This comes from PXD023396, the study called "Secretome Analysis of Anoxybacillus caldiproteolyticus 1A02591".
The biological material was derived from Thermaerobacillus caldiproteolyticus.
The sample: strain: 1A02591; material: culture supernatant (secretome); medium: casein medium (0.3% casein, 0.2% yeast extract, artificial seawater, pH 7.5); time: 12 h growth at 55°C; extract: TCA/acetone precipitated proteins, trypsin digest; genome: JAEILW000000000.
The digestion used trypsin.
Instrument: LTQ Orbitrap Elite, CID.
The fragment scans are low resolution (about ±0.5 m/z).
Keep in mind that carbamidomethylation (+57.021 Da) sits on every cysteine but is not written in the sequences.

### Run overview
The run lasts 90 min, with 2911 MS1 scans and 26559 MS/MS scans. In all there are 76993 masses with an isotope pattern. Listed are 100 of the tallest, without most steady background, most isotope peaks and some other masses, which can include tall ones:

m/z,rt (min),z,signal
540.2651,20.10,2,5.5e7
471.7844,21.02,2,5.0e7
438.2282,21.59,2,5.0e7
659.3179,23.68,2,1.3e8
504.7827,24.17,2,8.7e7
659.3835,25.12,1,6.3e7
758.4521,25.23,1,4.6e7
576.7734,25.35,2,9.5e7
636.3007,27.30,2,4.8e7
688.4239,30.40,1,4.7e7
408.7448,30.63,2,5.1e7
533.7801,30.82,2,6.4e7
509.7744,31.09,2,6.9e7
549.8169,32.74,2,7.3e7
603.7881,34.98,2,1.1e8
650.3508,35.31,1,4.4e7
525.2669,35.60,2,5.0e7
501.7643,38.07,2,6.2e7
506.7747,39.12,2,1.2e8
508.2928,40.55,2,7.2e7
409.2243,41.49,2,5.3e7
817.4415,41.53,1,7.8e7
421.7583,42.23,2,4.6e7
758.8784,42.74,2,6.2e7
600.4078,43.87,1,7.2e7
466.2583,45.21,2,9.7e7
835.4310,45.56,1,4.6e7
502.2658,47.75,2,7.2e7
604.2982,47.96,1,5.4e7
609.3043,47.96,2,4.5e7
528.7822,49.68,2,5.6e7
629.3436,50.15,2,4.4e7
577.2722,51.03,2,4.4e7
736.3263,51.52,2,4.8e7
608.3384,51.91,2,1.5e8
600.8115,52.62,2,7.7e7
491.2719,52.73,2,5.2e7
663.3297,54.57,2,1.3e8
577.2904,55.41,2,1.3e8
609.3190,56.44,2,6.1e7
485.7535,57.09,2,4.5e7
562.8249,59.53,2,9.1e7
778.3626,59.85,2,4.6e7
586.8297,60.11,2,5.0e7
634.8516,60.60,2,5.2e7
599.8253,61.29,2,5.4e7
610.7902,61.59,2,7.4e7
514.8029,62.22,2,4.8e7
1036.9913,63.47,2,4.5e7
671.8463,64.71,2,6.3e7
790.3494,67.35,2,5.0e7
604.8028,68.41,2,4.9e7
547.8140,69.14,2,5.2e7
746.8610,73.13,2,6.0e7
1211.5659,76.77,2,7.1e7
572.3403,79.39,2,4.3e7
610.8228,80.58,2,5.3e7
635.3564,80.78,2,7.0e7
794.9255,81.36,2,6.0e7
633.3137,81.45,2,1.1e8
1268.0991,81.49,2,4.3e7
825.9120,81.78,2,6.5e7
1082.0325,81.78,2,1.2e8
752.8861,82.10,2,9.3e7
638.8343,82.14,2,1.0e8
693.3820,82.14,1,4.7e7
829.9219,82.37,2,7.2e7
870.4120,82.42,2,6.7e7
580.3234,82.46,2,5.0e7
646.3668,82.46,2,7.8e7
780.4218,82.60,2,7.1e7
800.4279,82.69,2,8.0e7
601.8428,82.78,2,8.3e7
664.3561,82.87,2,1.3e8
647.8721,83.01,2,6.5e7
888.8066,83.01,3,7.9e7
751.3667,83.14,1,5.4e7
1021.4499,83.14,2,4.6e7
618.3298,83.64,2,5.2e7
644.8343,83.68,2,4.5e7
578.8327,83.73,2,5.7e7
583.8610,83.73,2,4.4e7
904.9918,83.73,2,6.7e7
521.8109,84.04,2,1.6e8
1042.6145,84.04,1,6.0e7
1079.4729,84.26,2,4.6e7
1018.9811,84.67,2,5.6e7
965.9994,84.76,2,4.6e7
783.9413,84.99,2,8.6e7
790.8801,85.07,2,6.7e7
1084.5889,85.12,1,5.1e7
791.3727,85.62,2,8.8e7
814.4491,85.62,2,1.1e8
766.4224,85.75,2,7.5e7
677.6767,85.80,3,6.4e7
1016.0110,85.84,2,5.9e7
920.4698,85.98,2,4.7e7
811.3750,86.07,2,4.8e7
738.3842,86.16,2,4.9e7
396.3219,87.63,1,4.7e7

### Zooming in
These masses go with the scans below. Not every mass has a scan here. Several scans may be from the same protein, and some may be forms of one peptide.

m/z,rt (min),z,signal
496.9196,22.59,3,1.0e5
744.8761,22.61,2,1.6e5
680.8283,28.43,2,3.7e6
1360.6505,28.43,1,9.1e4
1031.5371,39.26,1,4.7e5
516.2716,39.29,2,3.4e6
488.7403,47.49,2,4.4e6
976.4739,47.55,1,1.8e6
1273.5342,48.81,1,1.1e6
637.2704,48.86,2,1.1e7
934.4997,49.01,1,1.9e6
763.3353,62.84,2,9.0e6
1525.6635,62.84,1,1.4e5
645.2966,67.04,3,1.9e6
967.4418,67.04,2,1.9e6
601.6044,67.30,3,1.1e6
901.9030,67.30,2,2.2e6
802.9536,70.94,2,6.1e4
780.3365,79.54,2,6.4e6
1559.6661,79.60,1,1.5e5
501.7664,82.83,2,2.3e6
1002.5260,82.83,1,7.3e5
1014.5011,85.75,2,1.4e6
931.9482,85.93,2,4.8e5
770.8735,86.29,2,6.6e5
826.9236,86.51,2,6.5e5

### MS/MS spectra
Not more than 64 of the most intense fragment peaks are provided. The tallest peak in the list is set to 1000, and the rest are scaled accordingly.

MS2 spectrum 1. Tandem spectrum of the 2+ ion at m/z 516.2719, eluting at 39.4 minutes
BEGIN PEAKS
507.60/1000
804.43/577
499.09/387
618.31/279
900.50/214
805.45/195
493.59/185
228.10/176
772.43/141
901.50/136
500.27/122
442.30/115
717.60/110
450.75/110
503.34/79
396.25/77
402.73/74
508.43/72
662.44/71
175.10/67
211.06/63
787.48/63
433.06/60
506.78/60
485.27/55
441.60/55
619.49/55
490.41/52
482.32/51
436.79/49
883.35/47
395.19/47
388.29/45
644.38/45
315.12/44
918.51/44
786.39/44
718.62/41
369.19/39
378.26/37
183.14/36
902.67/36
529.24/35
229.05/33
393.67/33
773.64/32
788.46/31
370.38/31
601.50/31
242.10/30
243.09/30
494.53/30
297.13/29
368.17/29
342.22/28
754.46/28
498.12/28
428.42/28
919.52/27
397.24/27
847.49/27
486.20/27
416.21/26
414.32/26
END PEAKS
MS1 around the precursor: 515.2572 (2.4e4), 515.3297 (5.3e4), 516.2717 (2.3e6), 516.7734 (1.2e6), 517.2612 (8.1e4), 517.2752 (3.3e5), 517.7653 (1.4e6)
First choice: LNSVDDKQL [99%]
From: M3 family oligoendopeptidase (HNR31_001020, A0A7V9Z563, Thermaerobacillus caldiproteolyticus)
Fragment matches:
b2-NH3 211.06
b2 228.10
b3-H2O 297.13
b3 315.12
y3 388.29
b4-H2O 396.25
b4 414.32
b8^2 or y8-H2O^2 450.75
y4-H2O 485.27
y4 503.34
p-H2O^2 507.60
b5 529.24
y5 618.31
y5 isotope 619.49
b6 644.38
y6 717.60
y6 isotope 718.62
b7-H2O 754.46
b7 772.43
y7-H2O 786.39
y7-NH3 787.48
y7-NH3 isotope 788.46
y7 804.43
y7 isotope 805.45
b8-NH3 883.35
b8 900.50
y8 918.51
y8 isotope 919.52

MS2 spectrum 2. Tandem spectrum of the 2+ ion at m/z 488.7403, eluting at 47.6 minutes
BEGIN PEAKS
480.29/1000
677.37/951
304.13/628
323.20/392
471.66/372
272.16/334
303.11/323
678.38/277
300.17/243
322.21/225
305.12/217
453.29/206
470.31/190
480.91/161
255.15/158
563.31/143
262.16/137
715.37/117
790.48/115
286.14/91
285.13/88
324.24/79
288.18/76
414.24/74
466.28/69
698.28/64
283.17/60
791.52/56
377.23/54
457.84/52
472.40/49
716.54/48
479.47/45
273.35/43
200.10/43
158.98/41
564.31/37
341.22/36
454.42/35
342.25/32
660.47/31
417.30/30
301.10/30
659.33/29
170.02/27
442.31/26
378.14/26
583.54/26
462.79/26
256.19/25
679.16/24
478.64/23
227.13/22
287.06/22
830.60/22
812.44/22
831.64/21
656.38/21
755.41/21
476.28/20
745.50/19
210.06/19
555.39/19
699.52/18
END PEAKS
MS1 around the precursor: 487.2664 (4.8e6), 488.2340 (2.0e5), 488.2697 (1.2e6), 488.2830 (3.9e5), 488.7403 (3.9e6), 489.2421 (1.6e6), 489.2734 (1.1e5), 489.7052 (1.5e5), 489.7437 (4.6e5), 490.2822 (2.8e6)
First choice: WLNSVDDK [99%]
From: M3 family oligoendopeptidase (HNR31_001020, A0A7V9Z563, Thermaerobacillus caldiproteolyticus)
Fragment matches:
y2 262.16
a2 272.16
b2 300.17
y3 377.23
b3 414.24
y4 476.28
y5 563.31
y5 isotope 564.31
y6-H2O 659.33
y6 677.37
y6 isotope 678.38
b6-NH3 698.28
b6 715.37
b6 isotope 716.54
y7 790.48
y7 isotope 791.52
b7-H2O 812.44

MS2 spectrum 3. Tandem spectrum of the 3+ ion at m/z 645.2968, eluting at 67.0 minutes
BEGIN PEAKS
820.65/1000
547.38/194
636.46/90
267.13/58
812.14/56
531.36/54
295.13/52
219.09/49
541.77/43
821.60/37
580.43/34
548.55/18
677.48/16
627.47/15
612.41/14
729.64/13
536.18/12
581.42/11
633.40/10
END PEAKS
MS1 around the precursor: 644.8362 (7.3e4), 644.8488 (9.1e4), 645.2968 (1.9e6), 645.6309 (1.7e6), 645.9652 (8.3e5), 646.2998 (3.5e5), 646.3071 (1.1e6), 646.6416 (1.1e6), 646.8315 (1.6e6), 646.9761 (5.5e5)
First choice: YMPIRDYDGNEYLER [60%]
From: M3 family oligoendopeptidase (HNR31_001020, A0A7V9Z563, Thermaerobacillus caldiproteolyticus), if the peptide is right
Fragment matches:
a2 267.13
b2 295.13
b9-H2O^2 or y13^3 547.38
y4 580.43
y4 isotope 581.42
y13^2 820.65

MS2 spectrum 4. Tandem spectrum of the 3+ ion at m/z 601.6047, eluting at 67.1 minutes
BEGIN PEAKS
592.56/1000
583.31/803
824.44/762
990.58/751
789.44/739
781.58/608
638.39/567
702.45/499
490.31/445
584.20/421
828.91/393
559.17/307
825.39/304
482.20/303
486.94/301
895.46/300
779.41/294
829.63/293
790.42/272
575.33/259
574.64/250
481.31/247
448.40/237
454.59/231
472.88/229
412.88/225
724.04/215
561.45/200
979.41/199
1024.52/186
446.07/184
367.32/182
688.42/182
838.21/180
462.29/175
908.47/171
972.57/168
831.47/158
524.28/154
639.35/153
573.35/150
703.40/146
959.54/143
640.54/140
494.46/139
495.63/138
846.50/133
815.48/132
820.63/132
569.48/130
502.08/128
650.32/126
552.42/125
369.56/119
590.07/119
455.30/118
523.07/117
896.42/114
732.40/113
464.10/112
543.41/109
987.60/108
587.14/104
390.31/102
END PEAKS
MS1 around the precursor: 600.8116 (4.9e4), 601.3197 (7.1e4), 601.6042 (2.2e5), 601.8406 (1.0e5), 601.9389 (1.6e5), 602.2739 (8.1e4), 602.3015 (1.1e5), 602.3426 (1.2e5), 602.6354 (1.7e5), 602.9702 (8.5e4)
First choice: SRENYEEAWNDYVK [99%]
From: M3 family oligoendopeptidase (HNR31_001020, A0A7V9Z563, Thermaerobacillus caldiproteolyticus)
Fragment matches:
b6^2 390.31
y6^2 412.88
y7^2 448.40
b8^2 490.31
y4 524.28
b9^2 583.31
y5 638.39
y5 isotope 639.35
b5 650.32
b6 779.41
y6 824.44
y6 isotope 825.39
b13^2 828.91
y7 895.46
y7 isotope 896.42
b7 908.47
b8 979.41
y8 1024.52

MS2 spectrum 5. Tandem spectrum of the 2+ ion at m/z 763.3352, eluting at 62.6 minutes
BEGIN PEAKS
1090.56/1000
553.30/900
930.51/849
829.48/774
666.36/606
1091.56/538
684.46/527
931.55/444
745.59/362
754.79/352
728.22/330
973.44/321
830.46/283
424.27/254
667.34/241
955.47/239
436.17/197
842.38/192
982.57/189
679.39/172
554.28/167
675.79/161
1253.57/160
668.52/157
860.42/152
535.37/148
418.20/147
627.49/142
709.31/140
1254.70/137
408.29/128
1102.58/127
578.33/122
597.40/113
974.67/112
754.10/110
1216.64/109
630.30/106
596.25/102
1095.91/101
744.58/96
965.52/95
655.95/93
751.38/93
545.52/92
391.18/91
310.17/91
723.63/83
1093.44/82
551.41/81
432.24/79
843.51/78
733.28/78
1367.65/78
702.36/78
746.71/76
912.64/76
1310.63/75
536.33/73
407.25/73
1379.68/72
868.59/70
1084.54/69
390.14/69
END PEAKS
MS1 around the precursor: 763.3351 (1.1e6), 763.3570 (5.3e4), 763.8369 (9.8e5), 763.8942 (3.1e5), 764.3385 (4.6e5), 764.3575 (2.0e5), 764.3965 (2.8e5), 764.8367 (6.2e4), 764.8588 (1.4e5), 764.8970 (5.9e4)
First choice: ASGGYCTYIENYK [99%]
From: M3 family oligoendopeptidase (HNR31_001020, A0A7V9Z563, Thermaerobacillus caldiproteolyticus)
Fragment matches:
y2 310.17
y3-NH3 407.25
a5 408.29
b5-H2O 418.20
y3 424.27
b5 436.17
y4-H2O 535.37
y4 553.30
y4 isotope 554.28
b6-H2O 578.33
b6 596.25
y9^2 627.49
y10^2 655.95
y5 666.36
y5 isotope 667.34
y11^2 684.46
y12^2 728.22
p-H2O^2 754.79
y6 829.48
y6 isotope 830.46
b8-H2O 842.38
b8-H2O isotope 843.51
b8 860.42
y7 930.51
y7 isotope 931.55
b9-H2O 955.47
b9 973.44
b10-H2O 1084.54
y8 1090.56
y8 isotope 1091.56
b10 1102.58
b11 1216.64
y9 1253.57
y9 isotope 1254.70
y10 1310.63
y11 1367.65
b12 1379.68

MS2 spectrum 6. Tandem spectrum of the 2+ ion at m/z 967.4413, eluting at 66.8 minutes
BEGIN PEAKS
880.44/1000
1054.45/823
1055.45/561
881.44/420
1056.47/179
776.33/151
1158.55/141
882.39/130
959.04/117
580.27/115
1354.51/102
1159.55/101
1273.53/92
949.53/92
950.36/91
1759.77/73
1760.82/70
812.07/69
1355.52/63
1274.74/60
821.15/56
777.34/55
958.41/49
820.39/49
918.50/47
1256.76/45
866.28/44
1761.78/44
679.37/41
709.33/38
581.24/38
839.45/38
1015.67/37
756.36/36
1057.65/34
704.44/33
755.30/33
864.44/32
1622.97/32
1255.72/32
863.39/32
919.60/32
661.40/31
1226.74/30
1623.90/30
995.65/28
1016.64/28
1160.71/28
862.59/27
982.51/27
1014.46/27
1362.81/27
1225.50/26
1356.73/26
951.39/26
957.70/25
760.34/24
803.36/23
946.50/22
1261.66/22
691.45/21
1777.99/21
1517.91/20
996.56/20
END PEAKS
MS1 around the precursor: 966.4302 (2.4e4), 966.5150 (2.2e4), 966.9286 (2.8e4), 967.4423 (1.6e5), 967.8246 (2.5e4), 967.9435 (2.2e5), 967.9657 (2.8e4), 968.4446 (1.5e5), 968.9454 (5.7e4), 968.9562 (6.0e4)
First choice: YMPIRDYDGNEYLER [99%]
From: M3 family oligoendopeptidase (HNR31_001020, A0A7V9Z563, Thermaerobacillus caldiproteolyticus)
Fragment matches:
y4 580.27
y4 isotope 581.24
b5 661.40
y5 709.33
b6 776.33
b6 isotope 777.34
y13^2 820.39
y7-NH3 863.39
y7 880.44
y7 isotope 881.44
p-H2O^2 958.41
b8 1054.45
b8 isotope 1055.45
y9 1158.55
y9 isotope 1159.55
b10 1225.50
y10 1273.53
b11 1354.51
b11 isotope 1355.52
b14 1759.77
b14 isotope 1760.82

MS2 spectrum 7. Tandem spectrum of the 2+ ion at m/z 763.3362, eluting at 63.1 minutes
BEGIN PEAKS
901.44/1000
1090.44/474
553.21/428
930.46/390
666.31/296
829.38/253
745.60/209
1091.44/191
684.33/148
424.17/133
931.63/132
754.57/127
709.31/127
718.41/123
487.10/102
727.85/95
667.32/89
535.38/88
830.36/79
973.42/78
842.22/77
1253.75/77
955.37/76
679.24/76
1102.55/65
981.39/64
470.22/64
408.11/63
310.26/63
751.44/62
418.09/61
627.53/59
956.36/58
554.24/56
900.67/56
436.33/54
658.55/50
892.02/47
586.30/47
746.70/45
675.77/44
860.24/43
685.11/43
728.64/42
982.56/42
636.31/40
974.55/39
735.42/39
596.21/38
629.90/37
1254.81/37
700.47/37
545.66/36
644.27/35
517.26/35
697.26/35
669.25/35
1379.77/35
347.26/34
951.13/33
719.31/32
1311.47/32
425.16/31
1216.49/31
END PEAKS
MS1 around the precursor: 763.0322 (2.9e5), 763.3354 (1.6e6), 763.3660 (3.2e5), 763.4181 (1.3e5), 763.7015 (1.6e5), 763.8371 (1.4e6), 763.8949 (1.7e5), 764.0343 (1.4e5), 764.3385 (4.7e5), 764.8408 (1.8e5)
The same precursor as scan 5. Shared peaks include scan 5's y3, y4, y5, y6, y7, y8, y11^2 and y12^2.
First choice: ASGGYCTYIENYK [99%]
From: M3 family oligoendopeptidase (HNR31_001020, A0A7V9Z563, Thermaerobacillus caldiproteolyticus)
Fragment matches:
y2 310.26
a5 408.11
b5-H2O 418.09
y3 424.17
y3 isotope 425.16
y4 553.21
y4 isotope 554.24
b6 596.21
y5 666.31
y5 isotope 667.32
a7 669.25
b7-H2O 679.24
y11^2 684.33
b7 697.26
y12^2 727.85
p-H2O^2 754.57
y6 829.38
y6 isotope 830.36
b8-H2O 842.22
b8 860.24
y7 930.46
y7 isotope 931.63
b9-H2O 955.37
b9-H2O isotope 956.36
b9 973.42
b9 isotope 974.55
y8 1090.44
y8 isotope 1091.44
b10 1102.55
b11 1216.49

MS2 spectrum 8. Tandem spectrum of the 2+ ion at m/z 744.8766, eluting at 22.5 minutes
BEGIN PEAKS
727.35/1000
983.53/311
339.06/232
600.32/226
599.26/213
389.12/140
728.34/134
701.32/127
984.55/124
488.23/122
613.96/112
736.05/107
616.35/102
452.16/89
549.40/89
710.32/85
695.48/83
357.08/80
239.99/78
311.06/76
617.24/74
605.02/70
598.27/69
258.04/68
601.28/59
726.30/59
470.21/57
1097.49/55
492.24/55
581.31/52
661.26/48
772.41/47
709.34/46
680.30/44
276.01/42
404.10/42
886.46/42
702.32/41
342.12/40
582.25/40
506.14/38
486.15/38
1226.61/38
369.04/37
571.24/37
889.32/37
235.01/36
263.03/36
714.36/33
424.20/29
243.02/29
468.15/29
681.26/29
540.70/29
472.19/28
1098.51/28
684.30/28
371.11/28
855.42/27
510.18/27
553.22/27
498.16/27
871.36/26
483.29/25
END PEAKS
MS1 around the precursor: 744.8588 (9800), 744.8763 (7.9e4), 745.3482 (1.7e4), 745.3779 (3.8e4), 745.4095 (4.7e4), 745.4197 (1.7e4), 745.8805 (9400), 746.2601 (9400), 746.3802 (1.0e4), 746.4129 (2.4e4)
First choice: VYENPNATPAERK [99%]
From: M3 family oligoendopeptidase (HNR31_001020, A0A7V9Z563, Thermaerobacillus caldiproteolyticus)
Fragment matches:
a2 235.01
b2 263.03
y4-NH3 486.15
b4-H2O 488.23
b4 506.14
y10^2 549.40
y5 600.32
y5 isotope 601.28
y11^2 613.96
y6-NH3 684.30
y12^2 695.48
y6 701.32
y6 isotope 702.32
p-H2O^2 736.05
y7 772.41
b8-H2O 871.36
y8 886.46
b8 889.32
y9 983.53
y9 isotope 984.55
y10 1097.49
y10 isotope 1098.51
y11 1226.61

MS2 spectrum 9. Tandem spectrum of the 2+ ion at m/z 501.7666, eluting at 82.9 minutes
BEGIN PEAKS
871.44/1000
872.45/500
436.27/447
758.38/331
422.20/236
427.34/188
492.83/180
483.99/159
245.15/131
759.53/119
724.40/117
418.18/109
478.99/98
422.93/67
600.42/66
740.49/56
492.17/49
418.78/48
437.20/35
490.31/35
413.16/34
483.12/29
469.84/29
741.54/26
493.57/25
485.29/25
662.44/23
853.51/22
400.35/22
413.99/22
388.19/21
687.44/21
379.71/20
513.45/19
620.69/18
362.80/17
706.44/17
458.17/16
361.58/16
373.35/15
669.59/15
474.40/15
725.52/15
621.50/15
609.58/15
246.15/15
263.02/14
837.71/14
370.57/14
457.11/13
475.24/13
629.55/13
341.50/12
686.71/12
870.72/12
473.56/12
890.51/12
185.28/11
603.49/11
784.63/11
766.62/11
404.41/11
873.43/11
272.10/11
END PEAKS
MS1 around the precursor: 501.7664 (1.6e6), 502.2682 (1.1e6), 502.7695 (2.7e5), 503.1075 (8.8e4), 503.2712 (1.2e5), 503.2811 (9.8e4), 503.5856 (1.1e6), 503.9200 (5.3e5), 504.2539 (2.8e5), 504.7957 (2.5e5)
First choice: FDHLSSALL [99%]
From: M3 family oligoendopeptidase (HNR31_001020, A0A7V9Z563, Thermaerobacillus caldiproteolyticus)
Fragment matches:
b2-H2O or y2 245.15
b8-H2O^2 427.34
b8^2 436.27
a4 485.29
y5 490.31
p-H2O^2 492.83
b5 600.42
b6 687.44
y7 740.49
y7 isotope 741.54
b7 758.38
b7 isotope 759.53
b8-H2O 853.51
b8 871.44
b8 isotope 872.45

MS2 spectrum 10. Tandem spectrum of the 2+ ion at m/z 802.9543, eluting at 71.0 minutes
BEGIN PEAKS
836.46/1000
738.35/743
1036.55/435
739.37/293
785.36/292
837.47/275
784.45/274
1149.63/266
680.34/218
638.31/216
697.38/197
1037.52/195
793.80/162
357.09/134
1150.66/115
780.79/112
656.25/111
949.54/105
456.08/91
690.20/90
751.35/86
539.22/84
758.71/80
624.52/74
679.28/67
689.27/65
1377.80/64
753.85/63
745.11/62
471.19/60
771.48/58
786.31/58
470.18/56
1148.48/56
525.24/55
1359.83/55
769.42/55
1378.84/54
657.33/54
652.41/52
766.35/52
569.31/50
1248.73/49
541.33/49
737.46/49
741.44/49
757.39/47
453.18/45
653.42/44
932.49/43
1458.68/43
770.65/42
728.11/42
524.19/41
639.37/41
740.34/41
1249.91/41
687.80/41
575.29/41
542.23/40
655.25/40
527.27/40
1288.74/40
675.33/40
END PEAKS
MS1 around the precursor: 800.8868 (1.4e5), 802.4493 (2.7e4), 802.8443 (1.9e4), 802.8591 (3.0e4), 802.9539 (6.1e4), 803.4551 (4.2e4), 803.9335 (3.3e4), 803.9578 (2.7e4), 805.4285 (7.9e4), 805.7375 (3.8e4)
First choice: VQEVISIPDHAVAVK [99%]
From: Acetate kinase (ackA, A0A7V9Z4B4, Thermaerobacillus caldiproteolyticus)
Fragment matches:
b3 357.09
b4 456.08
y5-NH3 470.18
a5 541.33
b5 569.31
y11^2 575.29
b6-H2O 638.31
b6 656.25
b6 isotope 657.33
b13^2 or y13-H2O^2 680.34
y7 739.37
y7 isotope 740.34
a7 741.44
b7-H2O 751.35
b7 769.42
p-H2O^2 793.80
y8 836.46
y8 isotope 837.47
y9-NH3 932.49
y9 949.54
y10 1036.55
y10 isotope 1037.52
y11 1149.63
y11 isotope 1150.66
y12 1248.73
y12 isotope 1249.91
b12 1288.74
y13 1377.80
y13 isotope 1378.84
b14 1458.68

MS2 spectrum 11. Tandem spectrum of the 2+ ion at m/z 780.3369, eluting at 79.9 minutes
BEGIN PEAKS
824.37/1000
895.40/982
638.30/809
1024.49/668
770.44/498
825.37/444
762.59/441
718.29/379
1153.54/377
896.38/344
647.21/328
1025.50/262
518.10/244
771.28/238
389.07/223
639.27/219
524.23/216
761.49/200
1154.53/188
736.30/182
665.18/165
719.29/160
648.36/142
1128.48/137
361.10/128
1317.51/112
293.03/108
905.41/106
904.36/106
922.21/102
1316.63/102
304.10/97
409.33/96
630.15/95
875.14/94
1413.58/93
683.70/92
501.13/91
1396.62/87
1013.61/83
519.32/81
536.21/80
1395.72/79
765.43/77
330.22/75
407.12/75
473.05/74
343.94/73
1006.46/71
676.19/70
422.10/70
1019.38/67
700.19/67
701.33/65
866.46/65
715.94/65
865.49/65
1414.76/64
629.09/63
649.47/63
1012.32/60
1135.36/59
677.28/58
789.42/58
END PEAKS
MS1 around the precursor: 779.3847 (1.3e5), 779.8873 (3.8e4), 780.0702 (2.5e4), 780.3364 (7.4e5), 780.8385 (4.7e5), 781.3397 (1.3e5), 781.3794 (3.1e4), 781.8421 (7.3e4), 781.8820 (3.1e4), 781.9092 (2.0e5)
Against scan 4, this peptide measures about 243.13 Da lighter. The peaks in common include scan 4's y4, y5, y6, y7 and y8. Moved by the same mass: scan 4's b5 to 407.12 (b3 here), b6 to 536.21 (b4 here), b7 to 665.18 (b5 here), b8 to 736.30 (b6 here).
First choice: ENYEEAWNDYVK [99%]
From: M3 family oligoendopeptidase (HNR31_001020, A0A7V9Z563, Thermaerobacillus caldiproteolyticus)
Fragment matches:
b3-H2O 389.07
b3 407.12
y3 409.33
b4-H2O 518.10
y4 524.23
b4 536.21
y5 638.30
y5 isotope 639.27
b5-H2O 647.21
b5-H2O isotope 648.36
b5 665.18
y11^2 715.94
b6-H2O 718.29
b6-H2O isotope 719.29
b6 736.30
y6 824.37
y6 isotope 825.37
y7 895.40
y7 isotope 896.38
b7-H2O 904.36
b7-NH3 905.41
b7 922.21
y8-H2O 1006.46
b8-NH3 1019.38
y8 1024.49
y8 isotope 1025.50
y9-H2O 1135.36
y9 1153.54
y9 isotope 1154.53
y10 1316.63
b11 1413.58
b11 isotope 1414.76

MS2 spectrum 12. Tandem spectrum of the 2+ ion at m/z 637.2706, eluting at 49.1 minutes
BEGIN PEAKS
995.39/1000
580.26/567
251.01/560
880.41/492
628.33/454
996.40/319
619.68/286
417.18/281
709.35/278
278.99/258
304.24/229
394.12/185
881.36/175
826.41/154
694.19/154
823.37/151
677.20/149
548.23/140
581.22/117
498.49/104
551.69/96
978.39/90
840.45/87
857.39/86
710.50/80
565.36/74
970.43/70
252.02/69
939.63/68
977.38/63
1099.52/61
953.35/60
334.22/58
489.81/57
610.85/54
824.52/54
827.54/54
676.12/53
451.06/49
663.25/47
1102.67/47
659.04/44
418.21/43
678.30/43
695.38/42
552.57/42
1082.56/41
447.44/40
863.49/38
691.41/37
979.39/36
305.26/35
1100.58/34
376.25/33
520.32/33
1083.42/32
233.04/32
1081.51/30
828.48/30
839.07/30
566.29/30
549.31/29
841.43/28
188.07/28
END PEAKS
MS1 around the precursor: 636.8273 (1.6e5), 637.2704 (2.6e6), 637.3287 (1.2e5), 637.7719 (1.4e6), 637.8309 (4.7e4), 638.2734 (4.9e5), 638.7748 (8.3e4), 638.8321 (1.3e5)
Relative to scan 6, this peptide measures about 660.34 Da lighter. Recurring here: that scan's y4, y5 and y7. Moved by the same mass: scan 6's b8 to 394.12 (b3 here), b11 to 694.19 (b6 here), b14 to 1099.52 (b9 here).
First choice: DYDGNEYLER [99%]
From: M3 family oligoendopeptidase (HNR31_001020, A0A7V9Z563, Thermaerobacillus caldiproteolyticus)
Fragment matches:
a2 251.01
b2 278.99
y2 304.24
b3 394.12
y3 417.18
y3 isotope 418.21
b4 451.06
y8^2 498.49
b5-NH3 548.23
b5-NH3 isotope 549.31
y4 580.26
y4 isotope 581.22
p-H2O^2 628.33
b6-H2O 676.12
b6-NH3 677.20
b6-NH3 isotope 678.30
y5-H2O 691.41
b6 694.19
b6 isotope 695.38
y5 709.35
y5 isotope 710.50
y6 823.37
y6 isotope 824.52
b7 857.39
y7 880.41
y7 isotope 881.36
b8-NH3 953.35
b8 970.43
y8-H2O 977.38
y8-NH3 978.39
y8-NH3 isotope 979.39
y8 995.39
y8 isotope 996.40
b9-H2O 1081.51
b9 1099.52
b9 isotope 1100.58

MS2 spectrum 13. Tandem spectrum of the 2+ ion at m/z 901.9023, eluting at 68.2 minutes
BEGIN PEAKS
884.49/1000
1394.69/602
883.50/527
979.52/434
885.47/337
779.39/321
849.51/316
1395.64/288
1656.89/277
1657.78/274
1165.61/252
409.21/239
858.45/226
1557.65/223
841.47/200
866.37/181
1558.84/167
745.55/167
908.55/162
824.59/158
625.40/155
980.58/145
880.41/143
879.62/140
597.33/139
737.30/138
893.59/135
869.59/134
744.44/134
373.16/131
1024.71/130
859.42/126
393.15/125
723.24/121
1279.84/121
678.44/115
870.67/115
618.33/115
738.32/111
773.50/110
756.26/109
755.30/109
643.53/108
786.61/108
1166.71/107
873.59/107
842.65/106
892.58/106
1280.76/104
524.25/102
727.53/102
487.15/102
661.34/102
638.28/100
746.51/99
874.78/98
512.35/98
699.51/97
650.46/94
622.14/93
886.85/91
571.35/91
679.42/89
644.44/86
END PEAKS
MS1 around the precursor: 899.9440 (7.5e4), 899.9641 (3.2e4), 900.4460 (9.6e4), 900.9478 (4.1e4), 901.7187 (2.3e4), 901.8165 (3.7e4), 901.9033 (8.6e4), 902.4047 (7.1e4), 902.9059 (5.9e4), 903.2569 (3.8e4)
The same neutral mass as scan 4, in a different charge state. Recurring here: scan 4's b5, b6, b7, b8, y4, y5, y6 and y8.
First choice: SRENYEEAWNDYVK [99%]
From: M3 family oligoendopeptidase (HNR31_001020, A0A7V9Z563, Thermaerobacillus caldiproteolyticus)
Fragment matches:
b3 373.16
y3 409.21
b4 487.15
y4 524.25
y5 638.28
b5 650.46
b6 779.39
y6 824.59
y13-H2O^2 849.51
y13^2 858.45
b7 908.55
b8 979.52
b8 isotope 980.58
y8 1024.71
b9 1165.61
b9 isotope 1166.71
b10 1279.84
b10 isotope 1280.76
b11 1394.69
b11 isotope 1395.64
b12 1557.65
b12 isotope 1558.84
b13 1656.89
b13 isotope 1657.78

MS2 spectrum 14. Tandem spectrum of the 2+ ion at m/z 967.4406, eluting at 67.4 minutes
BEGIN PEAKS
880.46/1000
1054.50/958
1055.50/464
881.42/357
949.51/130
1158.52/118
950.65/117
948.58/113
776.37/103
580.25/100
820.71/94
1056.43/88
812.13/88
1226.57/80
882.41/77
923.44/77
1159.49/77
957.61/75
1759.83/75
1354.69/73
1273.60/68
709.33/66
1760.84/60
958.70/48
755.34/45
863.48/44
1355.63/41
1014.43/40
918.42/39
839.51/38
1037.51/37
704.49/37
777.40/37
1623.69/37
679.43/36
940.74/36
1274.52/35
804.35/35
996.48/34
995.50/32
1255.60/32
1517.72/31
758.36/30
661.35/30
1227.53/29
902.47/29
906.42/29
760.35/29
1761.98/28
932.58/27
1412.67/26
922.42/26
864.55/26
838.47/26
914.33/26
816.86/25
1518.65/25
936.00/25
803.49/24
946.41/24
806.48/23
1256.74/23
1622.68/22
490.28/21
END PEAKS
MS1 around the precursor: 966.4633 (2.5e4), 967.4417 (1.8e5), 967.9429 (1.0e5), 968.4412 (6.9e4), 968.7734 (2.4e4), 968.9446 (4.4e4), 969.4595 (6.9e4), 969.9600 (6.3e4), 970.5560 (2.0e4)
The same precursor as scan 6. Shared peaks include scan 6's b11, b14, y4, y5, y7, y9, y10 and y13^2.
First choice: YMPIRDYDGNEYLER [99%]
From: M3 family oligoendopeptidase (HNR31_001020, A0A7V9Z563, Thermaerobacillus caldiproteolyticus)
Fragment matches:
y4 580.25
b5 661.35
y5 709.33
b6-H2O 758.36
b6 776.37
b6 isotope 777.40
y6-NH3 806.48
y13^2 820.71
y7-NH3 863.48
y7-NH3 isotope 864.55
y7 880.46
y7 isotope 881.42
b7-NH3 922.42
y8 995.50
b8-NH3 1037.51
b8 1054.50
b8 isotope 1055.50
y9 1158.52
y9 isotope 1159.49
y10-H2O 1255.60
y10-H2O isotope 1256.74
y10 1273.60
y10 isotope 1274.52
b11 1354.69
b11 isotope 1355.63
y11-NH3 1412.67
b12 1517.72
b12 isotope 1518.65
y13-NH3 1622.68
b14 1759.83
b14 isotope 1760.84

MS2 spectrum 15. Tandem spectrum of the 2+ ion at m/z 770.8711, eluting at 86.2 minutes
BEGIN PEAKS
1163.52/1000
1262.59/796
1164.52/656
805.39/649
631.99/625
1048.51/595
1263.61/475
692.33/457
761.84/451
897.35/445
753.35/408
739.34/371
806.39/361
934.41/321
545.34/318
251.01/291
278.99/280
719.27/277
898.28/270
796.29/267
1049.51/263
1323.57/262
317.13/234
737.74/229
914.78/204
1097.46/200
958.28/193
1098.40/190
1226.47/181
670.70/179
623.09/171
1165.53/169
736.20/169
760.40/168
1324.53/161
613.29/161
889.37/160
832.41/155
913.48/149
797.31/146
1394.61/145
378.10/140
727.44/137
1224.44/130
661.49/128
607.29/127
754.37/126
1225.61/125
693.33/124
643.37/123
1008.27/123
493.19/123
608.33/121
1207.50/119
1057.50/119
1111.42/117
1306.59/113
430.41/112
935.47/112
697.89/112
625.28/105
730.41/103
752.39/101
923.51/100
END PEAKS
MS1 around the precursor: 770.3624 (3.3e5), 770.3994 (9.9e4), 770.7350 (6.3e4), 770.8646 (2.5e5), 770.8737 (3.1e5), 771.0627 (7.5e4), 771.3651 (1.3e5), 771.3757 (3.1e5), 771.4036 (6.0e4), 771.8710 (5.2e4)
First choice: FMVDNELM(+15.99)DLVAK [99%]
From: M3 family oligoendopeptidase (HNR31_001020, A0A7V9Z563, Thermaerobacillus caldiproteolyticus)
Fragment matches:
a2 251.01
b2 278.99
y3 317.13
b3 378.10
y4 430.41
b4 493.19
y5 545.34
b5 607.29
y11^2 631.99
y6 692.33
y6 isotope 693.33
b6-NH3 719.27
b6 736.20
p-H2O^2 761.84
y7 805.39
y7 isotope 806.39
b7-NH3 832.41
y8 934.41
y8 isotope 935.47
y9 1048.51
y9 isotope 1049.51
b9 1111.42
y10 1163.52
y10 isotope 1164.52
b10-NH3 1207.50
b10 1224.44
b10 isotope 1225.61
y11 1262.59
y11 isotope 1263.61
b11-NH3 1306.59
b11 1323.57
b11 isotope 1324.53
b12 1394.61

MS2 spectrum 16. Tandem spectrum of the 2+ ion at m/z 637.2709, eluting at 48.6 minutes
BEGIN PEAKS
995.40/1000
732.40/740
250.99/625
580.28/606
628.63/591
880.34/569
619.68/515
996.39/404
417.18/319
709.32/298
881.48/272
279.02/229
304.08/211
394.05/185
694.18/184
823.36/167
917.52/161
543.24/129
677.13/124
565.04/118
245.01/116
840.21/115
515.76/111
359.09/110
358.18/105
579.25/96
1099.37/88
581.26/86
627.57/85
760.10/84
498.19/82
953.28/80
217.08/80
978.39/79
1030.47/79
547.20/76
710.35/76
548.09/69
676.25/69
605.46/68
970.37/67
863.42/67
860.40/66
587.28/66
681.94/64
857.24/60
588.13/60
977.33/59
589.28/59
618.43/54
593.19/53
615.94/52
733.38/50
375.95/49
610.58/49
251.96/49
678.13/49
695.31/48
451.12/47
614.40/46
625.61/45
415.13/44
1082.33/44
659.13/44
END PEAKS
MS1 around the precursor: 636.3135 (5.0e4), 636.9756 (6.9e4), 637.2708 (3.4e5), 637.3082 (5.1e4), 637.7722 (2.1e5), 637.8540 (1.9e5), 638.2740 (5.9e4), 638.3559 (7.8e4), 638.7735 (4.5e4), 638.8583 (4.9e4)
Same precursor as scan 12. Recurring here: scan 12's y2, y3, y4, y5, y6, y7, y8 and y8^2.
First choice: DYDGNEYLER [99%]
From: M3 family oligoendopeptidase (HNR31_001020, A0A7V9Z563, Thermaerobacillus caldiproteolyticus)
Fragment matches:
a2 250.99
b2 279.02
y2 304.08
b3 394.05
y3 417.18
b4 451.12
y8^2 498.19
b5-H2O 547.20
b5 565.04
y4 580.28
y4 isotope 581.26
p-H2O^2 628.63
b6-H2O 676.25
b6-NH3 677.13
b6-NH3 isotope 678.13
b6 694.18
b6 isotope 695.31
y5 709.32
y5 isotope 710.35
y6 823.36
b7-NH3 840.21
b7 857.24
y7-NH3 863.42
y7 880.34
y7 isotope 881.48
b8-NH3 953.28
b8 970.37
y8-H2O 977.33
y8-NH3 978.39
y8 995.40
y8 isotope 996.39
b9-NH3 1082.33
b9 1099.37

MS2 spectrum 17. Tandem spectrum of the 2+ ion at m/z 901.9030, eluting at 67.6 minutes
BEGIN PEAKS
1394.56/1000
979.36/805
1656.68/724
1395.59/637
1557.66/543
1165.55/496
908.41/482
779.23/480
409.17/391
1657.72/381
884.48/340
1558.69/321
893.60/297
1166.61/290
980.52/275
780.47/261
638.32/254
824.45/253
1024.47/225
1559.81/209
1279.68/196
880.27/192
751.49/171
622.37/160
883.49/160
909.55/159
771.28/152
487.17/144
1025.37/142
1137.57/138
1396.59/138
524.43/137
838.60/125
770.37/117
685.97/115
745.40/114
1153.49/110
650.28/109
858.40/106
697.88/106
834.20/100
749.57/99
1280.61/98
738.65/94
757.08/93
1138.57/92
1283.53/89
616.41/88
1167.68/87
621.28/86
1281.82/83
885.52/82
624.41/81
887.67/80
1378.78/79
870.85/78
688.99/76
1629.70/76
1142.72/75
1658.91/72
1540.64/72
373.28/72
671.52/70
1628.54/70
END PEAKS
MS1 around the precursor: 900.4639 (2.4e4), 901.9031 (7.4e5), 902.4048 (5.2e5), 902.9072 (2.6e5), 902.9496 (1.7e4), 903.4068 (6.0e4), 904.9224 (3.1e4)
The same neutral mass as scan 4, in a different charge state and at about the same time. Shared peaks include that scan's b5, b6, b7, b8, y4, y5, y6 and y8.
First choice: SRENYEEAWNDYVK [99%]
From: M3 family oligoendopeptidase (HNR31_001020, A0A7V9Z563, Thermaerobacillus caldiproteolyticus)
Fragment matches:
b3 373.28
y3 409.17
b4 487.17
y4 524.43
y5-NH3 621.28
a5 622.37
y5 638.32
b5 650.28
b11-H2O^2 688.99
b11^2 697.88
b6 779.23
y6 824.45
y13^2 858.40
b7 908.41
b7 isotope 909.55
b8 979.36
b8 isotope 980.52
y8 1024.47
y8 isotope 1025.37
y9 1153.49
b9 1165.55
b9 isotope 1166.61
b10 1279.68
b10 isotope 1280.61
b11 1394.56
b11 isotope 1395.59
b12-NH3 1540.64
b12 1557.66
b12 isotope 1558.69
a13 1628.54
b13 1656.68
b13 isotope 1657.72

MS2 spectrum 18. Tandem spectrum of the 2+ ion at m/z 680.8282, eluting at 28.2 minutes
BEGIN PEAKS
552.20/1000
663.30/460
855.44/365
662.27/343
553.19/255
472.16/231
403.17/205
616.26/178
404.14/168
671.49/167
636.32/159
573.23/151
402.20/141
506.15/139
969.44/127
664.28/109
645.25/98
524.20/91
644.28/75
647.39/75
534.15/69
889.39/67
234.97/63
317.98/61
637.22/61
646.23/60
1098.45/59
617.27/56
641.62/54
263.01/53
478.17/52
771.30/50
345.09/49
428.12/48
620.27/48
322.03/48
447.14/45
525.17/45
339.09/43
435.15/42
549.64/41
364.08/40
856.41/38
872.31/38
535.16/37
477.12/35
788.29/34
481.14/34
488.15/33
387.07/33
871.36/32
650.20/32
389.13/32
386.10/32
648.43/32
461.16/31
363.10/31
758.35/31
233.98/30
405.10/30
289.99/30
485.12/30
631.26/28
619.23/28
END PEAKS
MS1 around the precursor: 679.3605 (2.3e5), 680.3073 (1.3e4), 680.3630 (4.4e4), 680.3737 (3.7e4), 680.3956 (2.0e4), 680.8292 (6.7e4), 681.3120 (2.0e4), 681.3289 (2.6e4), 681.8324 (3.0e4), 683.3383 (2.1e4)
Compared with scan 8, the neutral mass is about 128.10 Da lighter. The peaks in common include that scan's b2, b4 and b8. Shifted by that mass: that scan's y5 to 472.16 (y4 here), y6 to 573.23 (y5 here), y7 to 644.28 (y6 here), y8 to 758.35 (y7 here), y9 to 855.44 (y8 here).
First choice: VYENPNATPAER [99%]
From: M3 family oligoendopeptidase (HNR31_001020, A0A7V9Z563, Thermaerobacillus caldiproteolyticus)
Fragment matches:
b2 263.01
a3 364.08
y4 472.16
a4 478.17
b4-H2O 488.15
b4 506.15
y5 573.23
y11^2 631.26
y6 644.28
y7 758.35
b7-NH3 771.30
b7 788.29
y8 855.44
y8 isotope 856.41
b8-H2O 871.36
b8-NH3 872.31
b8 889.39
y9 969.44
y10 1098.45

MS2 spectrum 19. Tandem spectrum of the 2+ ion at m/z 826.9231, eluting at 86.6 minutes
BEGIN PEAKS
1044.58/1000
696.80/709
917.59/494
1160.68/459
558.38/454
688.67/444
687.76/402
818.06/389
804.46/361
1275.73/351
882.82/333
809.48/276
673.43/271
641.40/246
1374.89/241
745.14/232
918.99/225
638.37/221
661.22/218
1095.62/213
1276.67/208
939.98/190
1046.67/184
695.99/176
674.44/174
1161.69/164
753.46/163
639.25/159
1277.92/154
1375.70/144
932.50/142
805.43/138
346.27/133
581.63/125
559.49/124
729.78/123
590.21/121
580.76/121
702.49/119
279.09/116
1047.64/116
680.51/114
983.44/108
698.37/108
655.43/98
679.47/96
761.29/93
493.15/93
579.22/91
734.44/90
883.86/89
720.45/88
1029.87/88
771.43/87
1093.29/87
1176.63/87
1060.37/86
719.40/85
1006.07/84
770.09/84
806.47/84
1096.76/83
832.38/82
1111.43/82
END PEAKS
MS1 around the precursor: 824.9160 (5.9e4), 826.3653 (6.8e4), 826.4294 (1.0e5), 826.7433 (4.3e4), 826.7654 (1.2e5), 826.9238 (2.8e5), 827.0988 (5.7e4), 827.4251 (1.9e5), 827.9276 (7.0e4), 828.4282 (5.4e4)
Compared with scan 15, this peptide measures about 112.10 Da heavier. Shared peaks include that scan's b2 and b4. Moved by the same mass: scan 15's y6 to 804.46 (y7 here), y7 to 917.59 (y8 here), y8 to 1046.67 (y9 here), y9 to 1160.68 (y10 here), y10 to 1275.73 (y11 here).
First choice: FMVDNELMDLVAKK [99%]
From: M3 family oligoendopeptidase (HNR31_001020, A0A7V9Z563, Thermaerobacillus caldiproteolyticus)
Fragment matches:
b2 279.09
y3 346.27
b4 493.15
y5 558.38
y5 isotope 559.49
a5 579.22
b5-NH3 590.21
y11^2 638.37
y6-H2O 655.43
y6 673.43
y12^2 687.76
b6-NH3 719.40
y13^2 753.46
y7 804.46
y7 isotope 805.43
p-H2O^2 818.06
b7-NH3 832.38
y8 917.59
y9 1046.67
y9 isotope 1047.64
b9 1095.62
b9 isotope 1096.76
y10 1160.68
y10 isotope 1161.69
y11 1275.73
y11 isotope 1276.67
y12 1374.89
y12 isotope 1375.70

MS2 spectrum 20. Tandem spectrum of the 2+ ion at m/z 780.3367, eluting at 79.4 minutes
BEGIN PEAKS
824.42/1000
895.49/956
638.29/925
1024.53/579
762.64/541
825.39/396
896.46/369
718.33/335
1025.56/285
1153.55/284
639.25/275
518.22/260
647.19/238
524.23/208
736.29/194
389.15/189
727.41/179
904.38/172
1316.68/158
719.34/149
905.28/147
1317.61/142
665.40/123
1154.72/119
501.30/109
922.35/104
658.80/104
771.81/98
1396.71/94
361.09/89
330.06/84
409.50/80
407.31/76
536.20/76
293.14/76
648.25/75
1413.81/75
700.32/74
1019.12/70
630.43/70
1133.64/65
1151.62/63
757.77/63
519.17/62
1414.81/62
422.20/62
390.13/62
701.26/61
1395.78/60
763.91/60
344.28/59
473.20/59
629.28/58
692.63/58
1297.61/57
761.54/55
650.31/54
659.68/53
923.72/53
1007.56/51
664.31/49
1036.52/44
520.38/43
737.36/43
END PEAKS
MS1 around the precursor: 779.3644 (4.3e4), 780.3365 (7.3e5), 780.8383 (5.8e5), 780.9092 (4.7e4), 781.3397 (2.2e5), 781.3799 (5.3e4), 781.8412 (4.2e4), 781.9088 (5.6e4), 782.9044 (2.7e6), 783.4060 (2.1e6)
Same precursor as scan 11. The peaks in common include that scan's b7, y4, y5, y6, y7, y8, y9 and y10.
First choice: ENYEEAWNDYVK [99%]
From: M3 family oligoendopeptidase (HNR31_001020, A0A7V9Z563, Thermaerobacillus caldiproteolyticus)
Fragment matches:
b3-H2O 389.15
b3 407.31
b4-H2O 518.22
y4 524.23
b4 536.20
y5 638.29
y5 isotope 639.25
b5-H2O 647.19
y10^2 658.80
b5 665.40
b6-H2O 718.33
b6-H2O isotope 719.34
b6 736.29
b6 isotope 737.36
y6 824.42
y6 isotope 825.39
y7 895.49
y7 isotope 896.46
b7-H2O 904.38
b7 922.35
y8-NH3 1007.56
y8 1024.53
y8 isotope 1025.56
b8 1036.52
y9 1153.55
y9 isotope 1154.72
b10-NH3 1297.61
y10 1316.68
y10 isotope 1317.61

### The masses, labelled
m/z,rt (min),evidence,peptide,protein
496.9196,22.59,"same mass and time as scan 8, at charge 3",VYENPNATPAERK,M3 family oligoendopeptidase (A0A7V9Z563)
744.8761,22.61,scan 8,VYENPNATPAERK,M3 family oligoendopeptidase (A0A7V9Z563)
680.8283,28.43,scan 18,VYENPNATPAER,M3 family oligoendopeptidase (A0A7V9Z563)
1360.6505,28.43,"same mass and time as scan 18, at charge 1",VYENPNATPAER,M3 family oligoendopeptidase (A0A7V9Z563)
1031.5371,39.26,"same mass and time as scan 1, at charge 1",LNSVDDKQL,M3 family oligoendopeptidase (A0A7V9Z563)
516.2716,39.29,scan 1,LNSVDDKQL,M3 family oligoendopeptidase (A0A7V9Z563)
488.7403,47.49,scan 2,WLNSVDDK,M3 family oligoendopeptidase (A0A7V9Z563)
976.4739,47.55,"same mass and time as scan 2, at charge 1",WLNSVDDK,M3 family oligoendopeptidase (A0A7V9Z563)
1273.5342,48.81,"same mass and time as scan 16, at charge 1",DYDGNEYLER,M3 family oligoendopeptidase (A0A7V9Z563)
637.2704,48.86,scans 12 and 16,DYDGNEYLER,M3 family oligoendopeptidase (A0A7V9Z563)
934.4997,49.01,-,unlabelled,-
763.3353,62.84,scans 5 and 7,ASGGYCTYIENYK,M3 family oligoendopeptidase (A0A7V9Z563)
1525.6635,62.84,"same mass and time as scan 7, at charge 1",ASGGYCTYIENYK,M3 family oligoendopeptidase (A0A7V9Z563)
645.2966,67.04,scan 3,YMPIRDYDGNEYLER (uncertain),"M3 family oligoendopeptidase (A0A7V9Z563), if the peptide is right"
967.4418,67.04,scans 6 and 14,YMPIRDYDGNEYLER,M3 family oligoendopeptidase (A0A7V9Z563)
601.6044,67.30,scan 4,SRENYEEAWNDYVK,M3 family oligoendopeptidase (A0A7V9Z563)
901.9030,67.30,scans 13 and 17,SRENYEEAWNDYVK,M3 family oligoendopeptidase (A0A7V9Z563)
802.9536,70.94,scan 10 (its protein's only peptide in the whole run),VQEVISIPDHAVAVK,ackA (rests on one peptide)
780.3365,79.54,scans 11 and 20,ENYEEAWNDYVK,M3 family oligoendopeptidase (A0A7V9Z563)
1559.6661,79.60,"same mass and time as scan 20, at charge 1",ENYEEAWNDYVK,M3 family oligoendopeptidase (A0A7V9Z563)
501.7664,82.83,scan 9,FDHLSSALL,M3 family oligoendopeptidase (A0A7V9Z563)
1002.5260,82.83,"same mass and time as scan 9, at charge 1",FDHLSSALL,M3 family oligoendopeptidase (A0A7V9Z563)
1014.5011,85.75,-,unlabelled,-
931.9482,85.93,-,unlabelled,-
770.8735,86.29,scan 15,FMVDNELM(+15.99)DLVAK,M3 family oligoendopeptidase (A0A7V9Z563)
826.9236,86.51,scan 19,FMVDNELMDLVAKK,M3 family oligoendopeptidase (A0A7V9Z563)

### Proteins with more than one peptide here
- Scans 1, 2, 4, 5, 6, 7, 8, 9, 11, 12, 13, 14, 15, 16, 17, 18, 19 and 20: 12 peptides of M3 family oligoendopeptidase (HNR31_001020, A0A7V9Z563, Thermaerobacillus caldiproteolyticus). These scans cover residues 308-321, 324-336, 411-419, 434-446, 456-470, 504-517 and 555-564 of its 564 residues. Scan 3 may belong here too.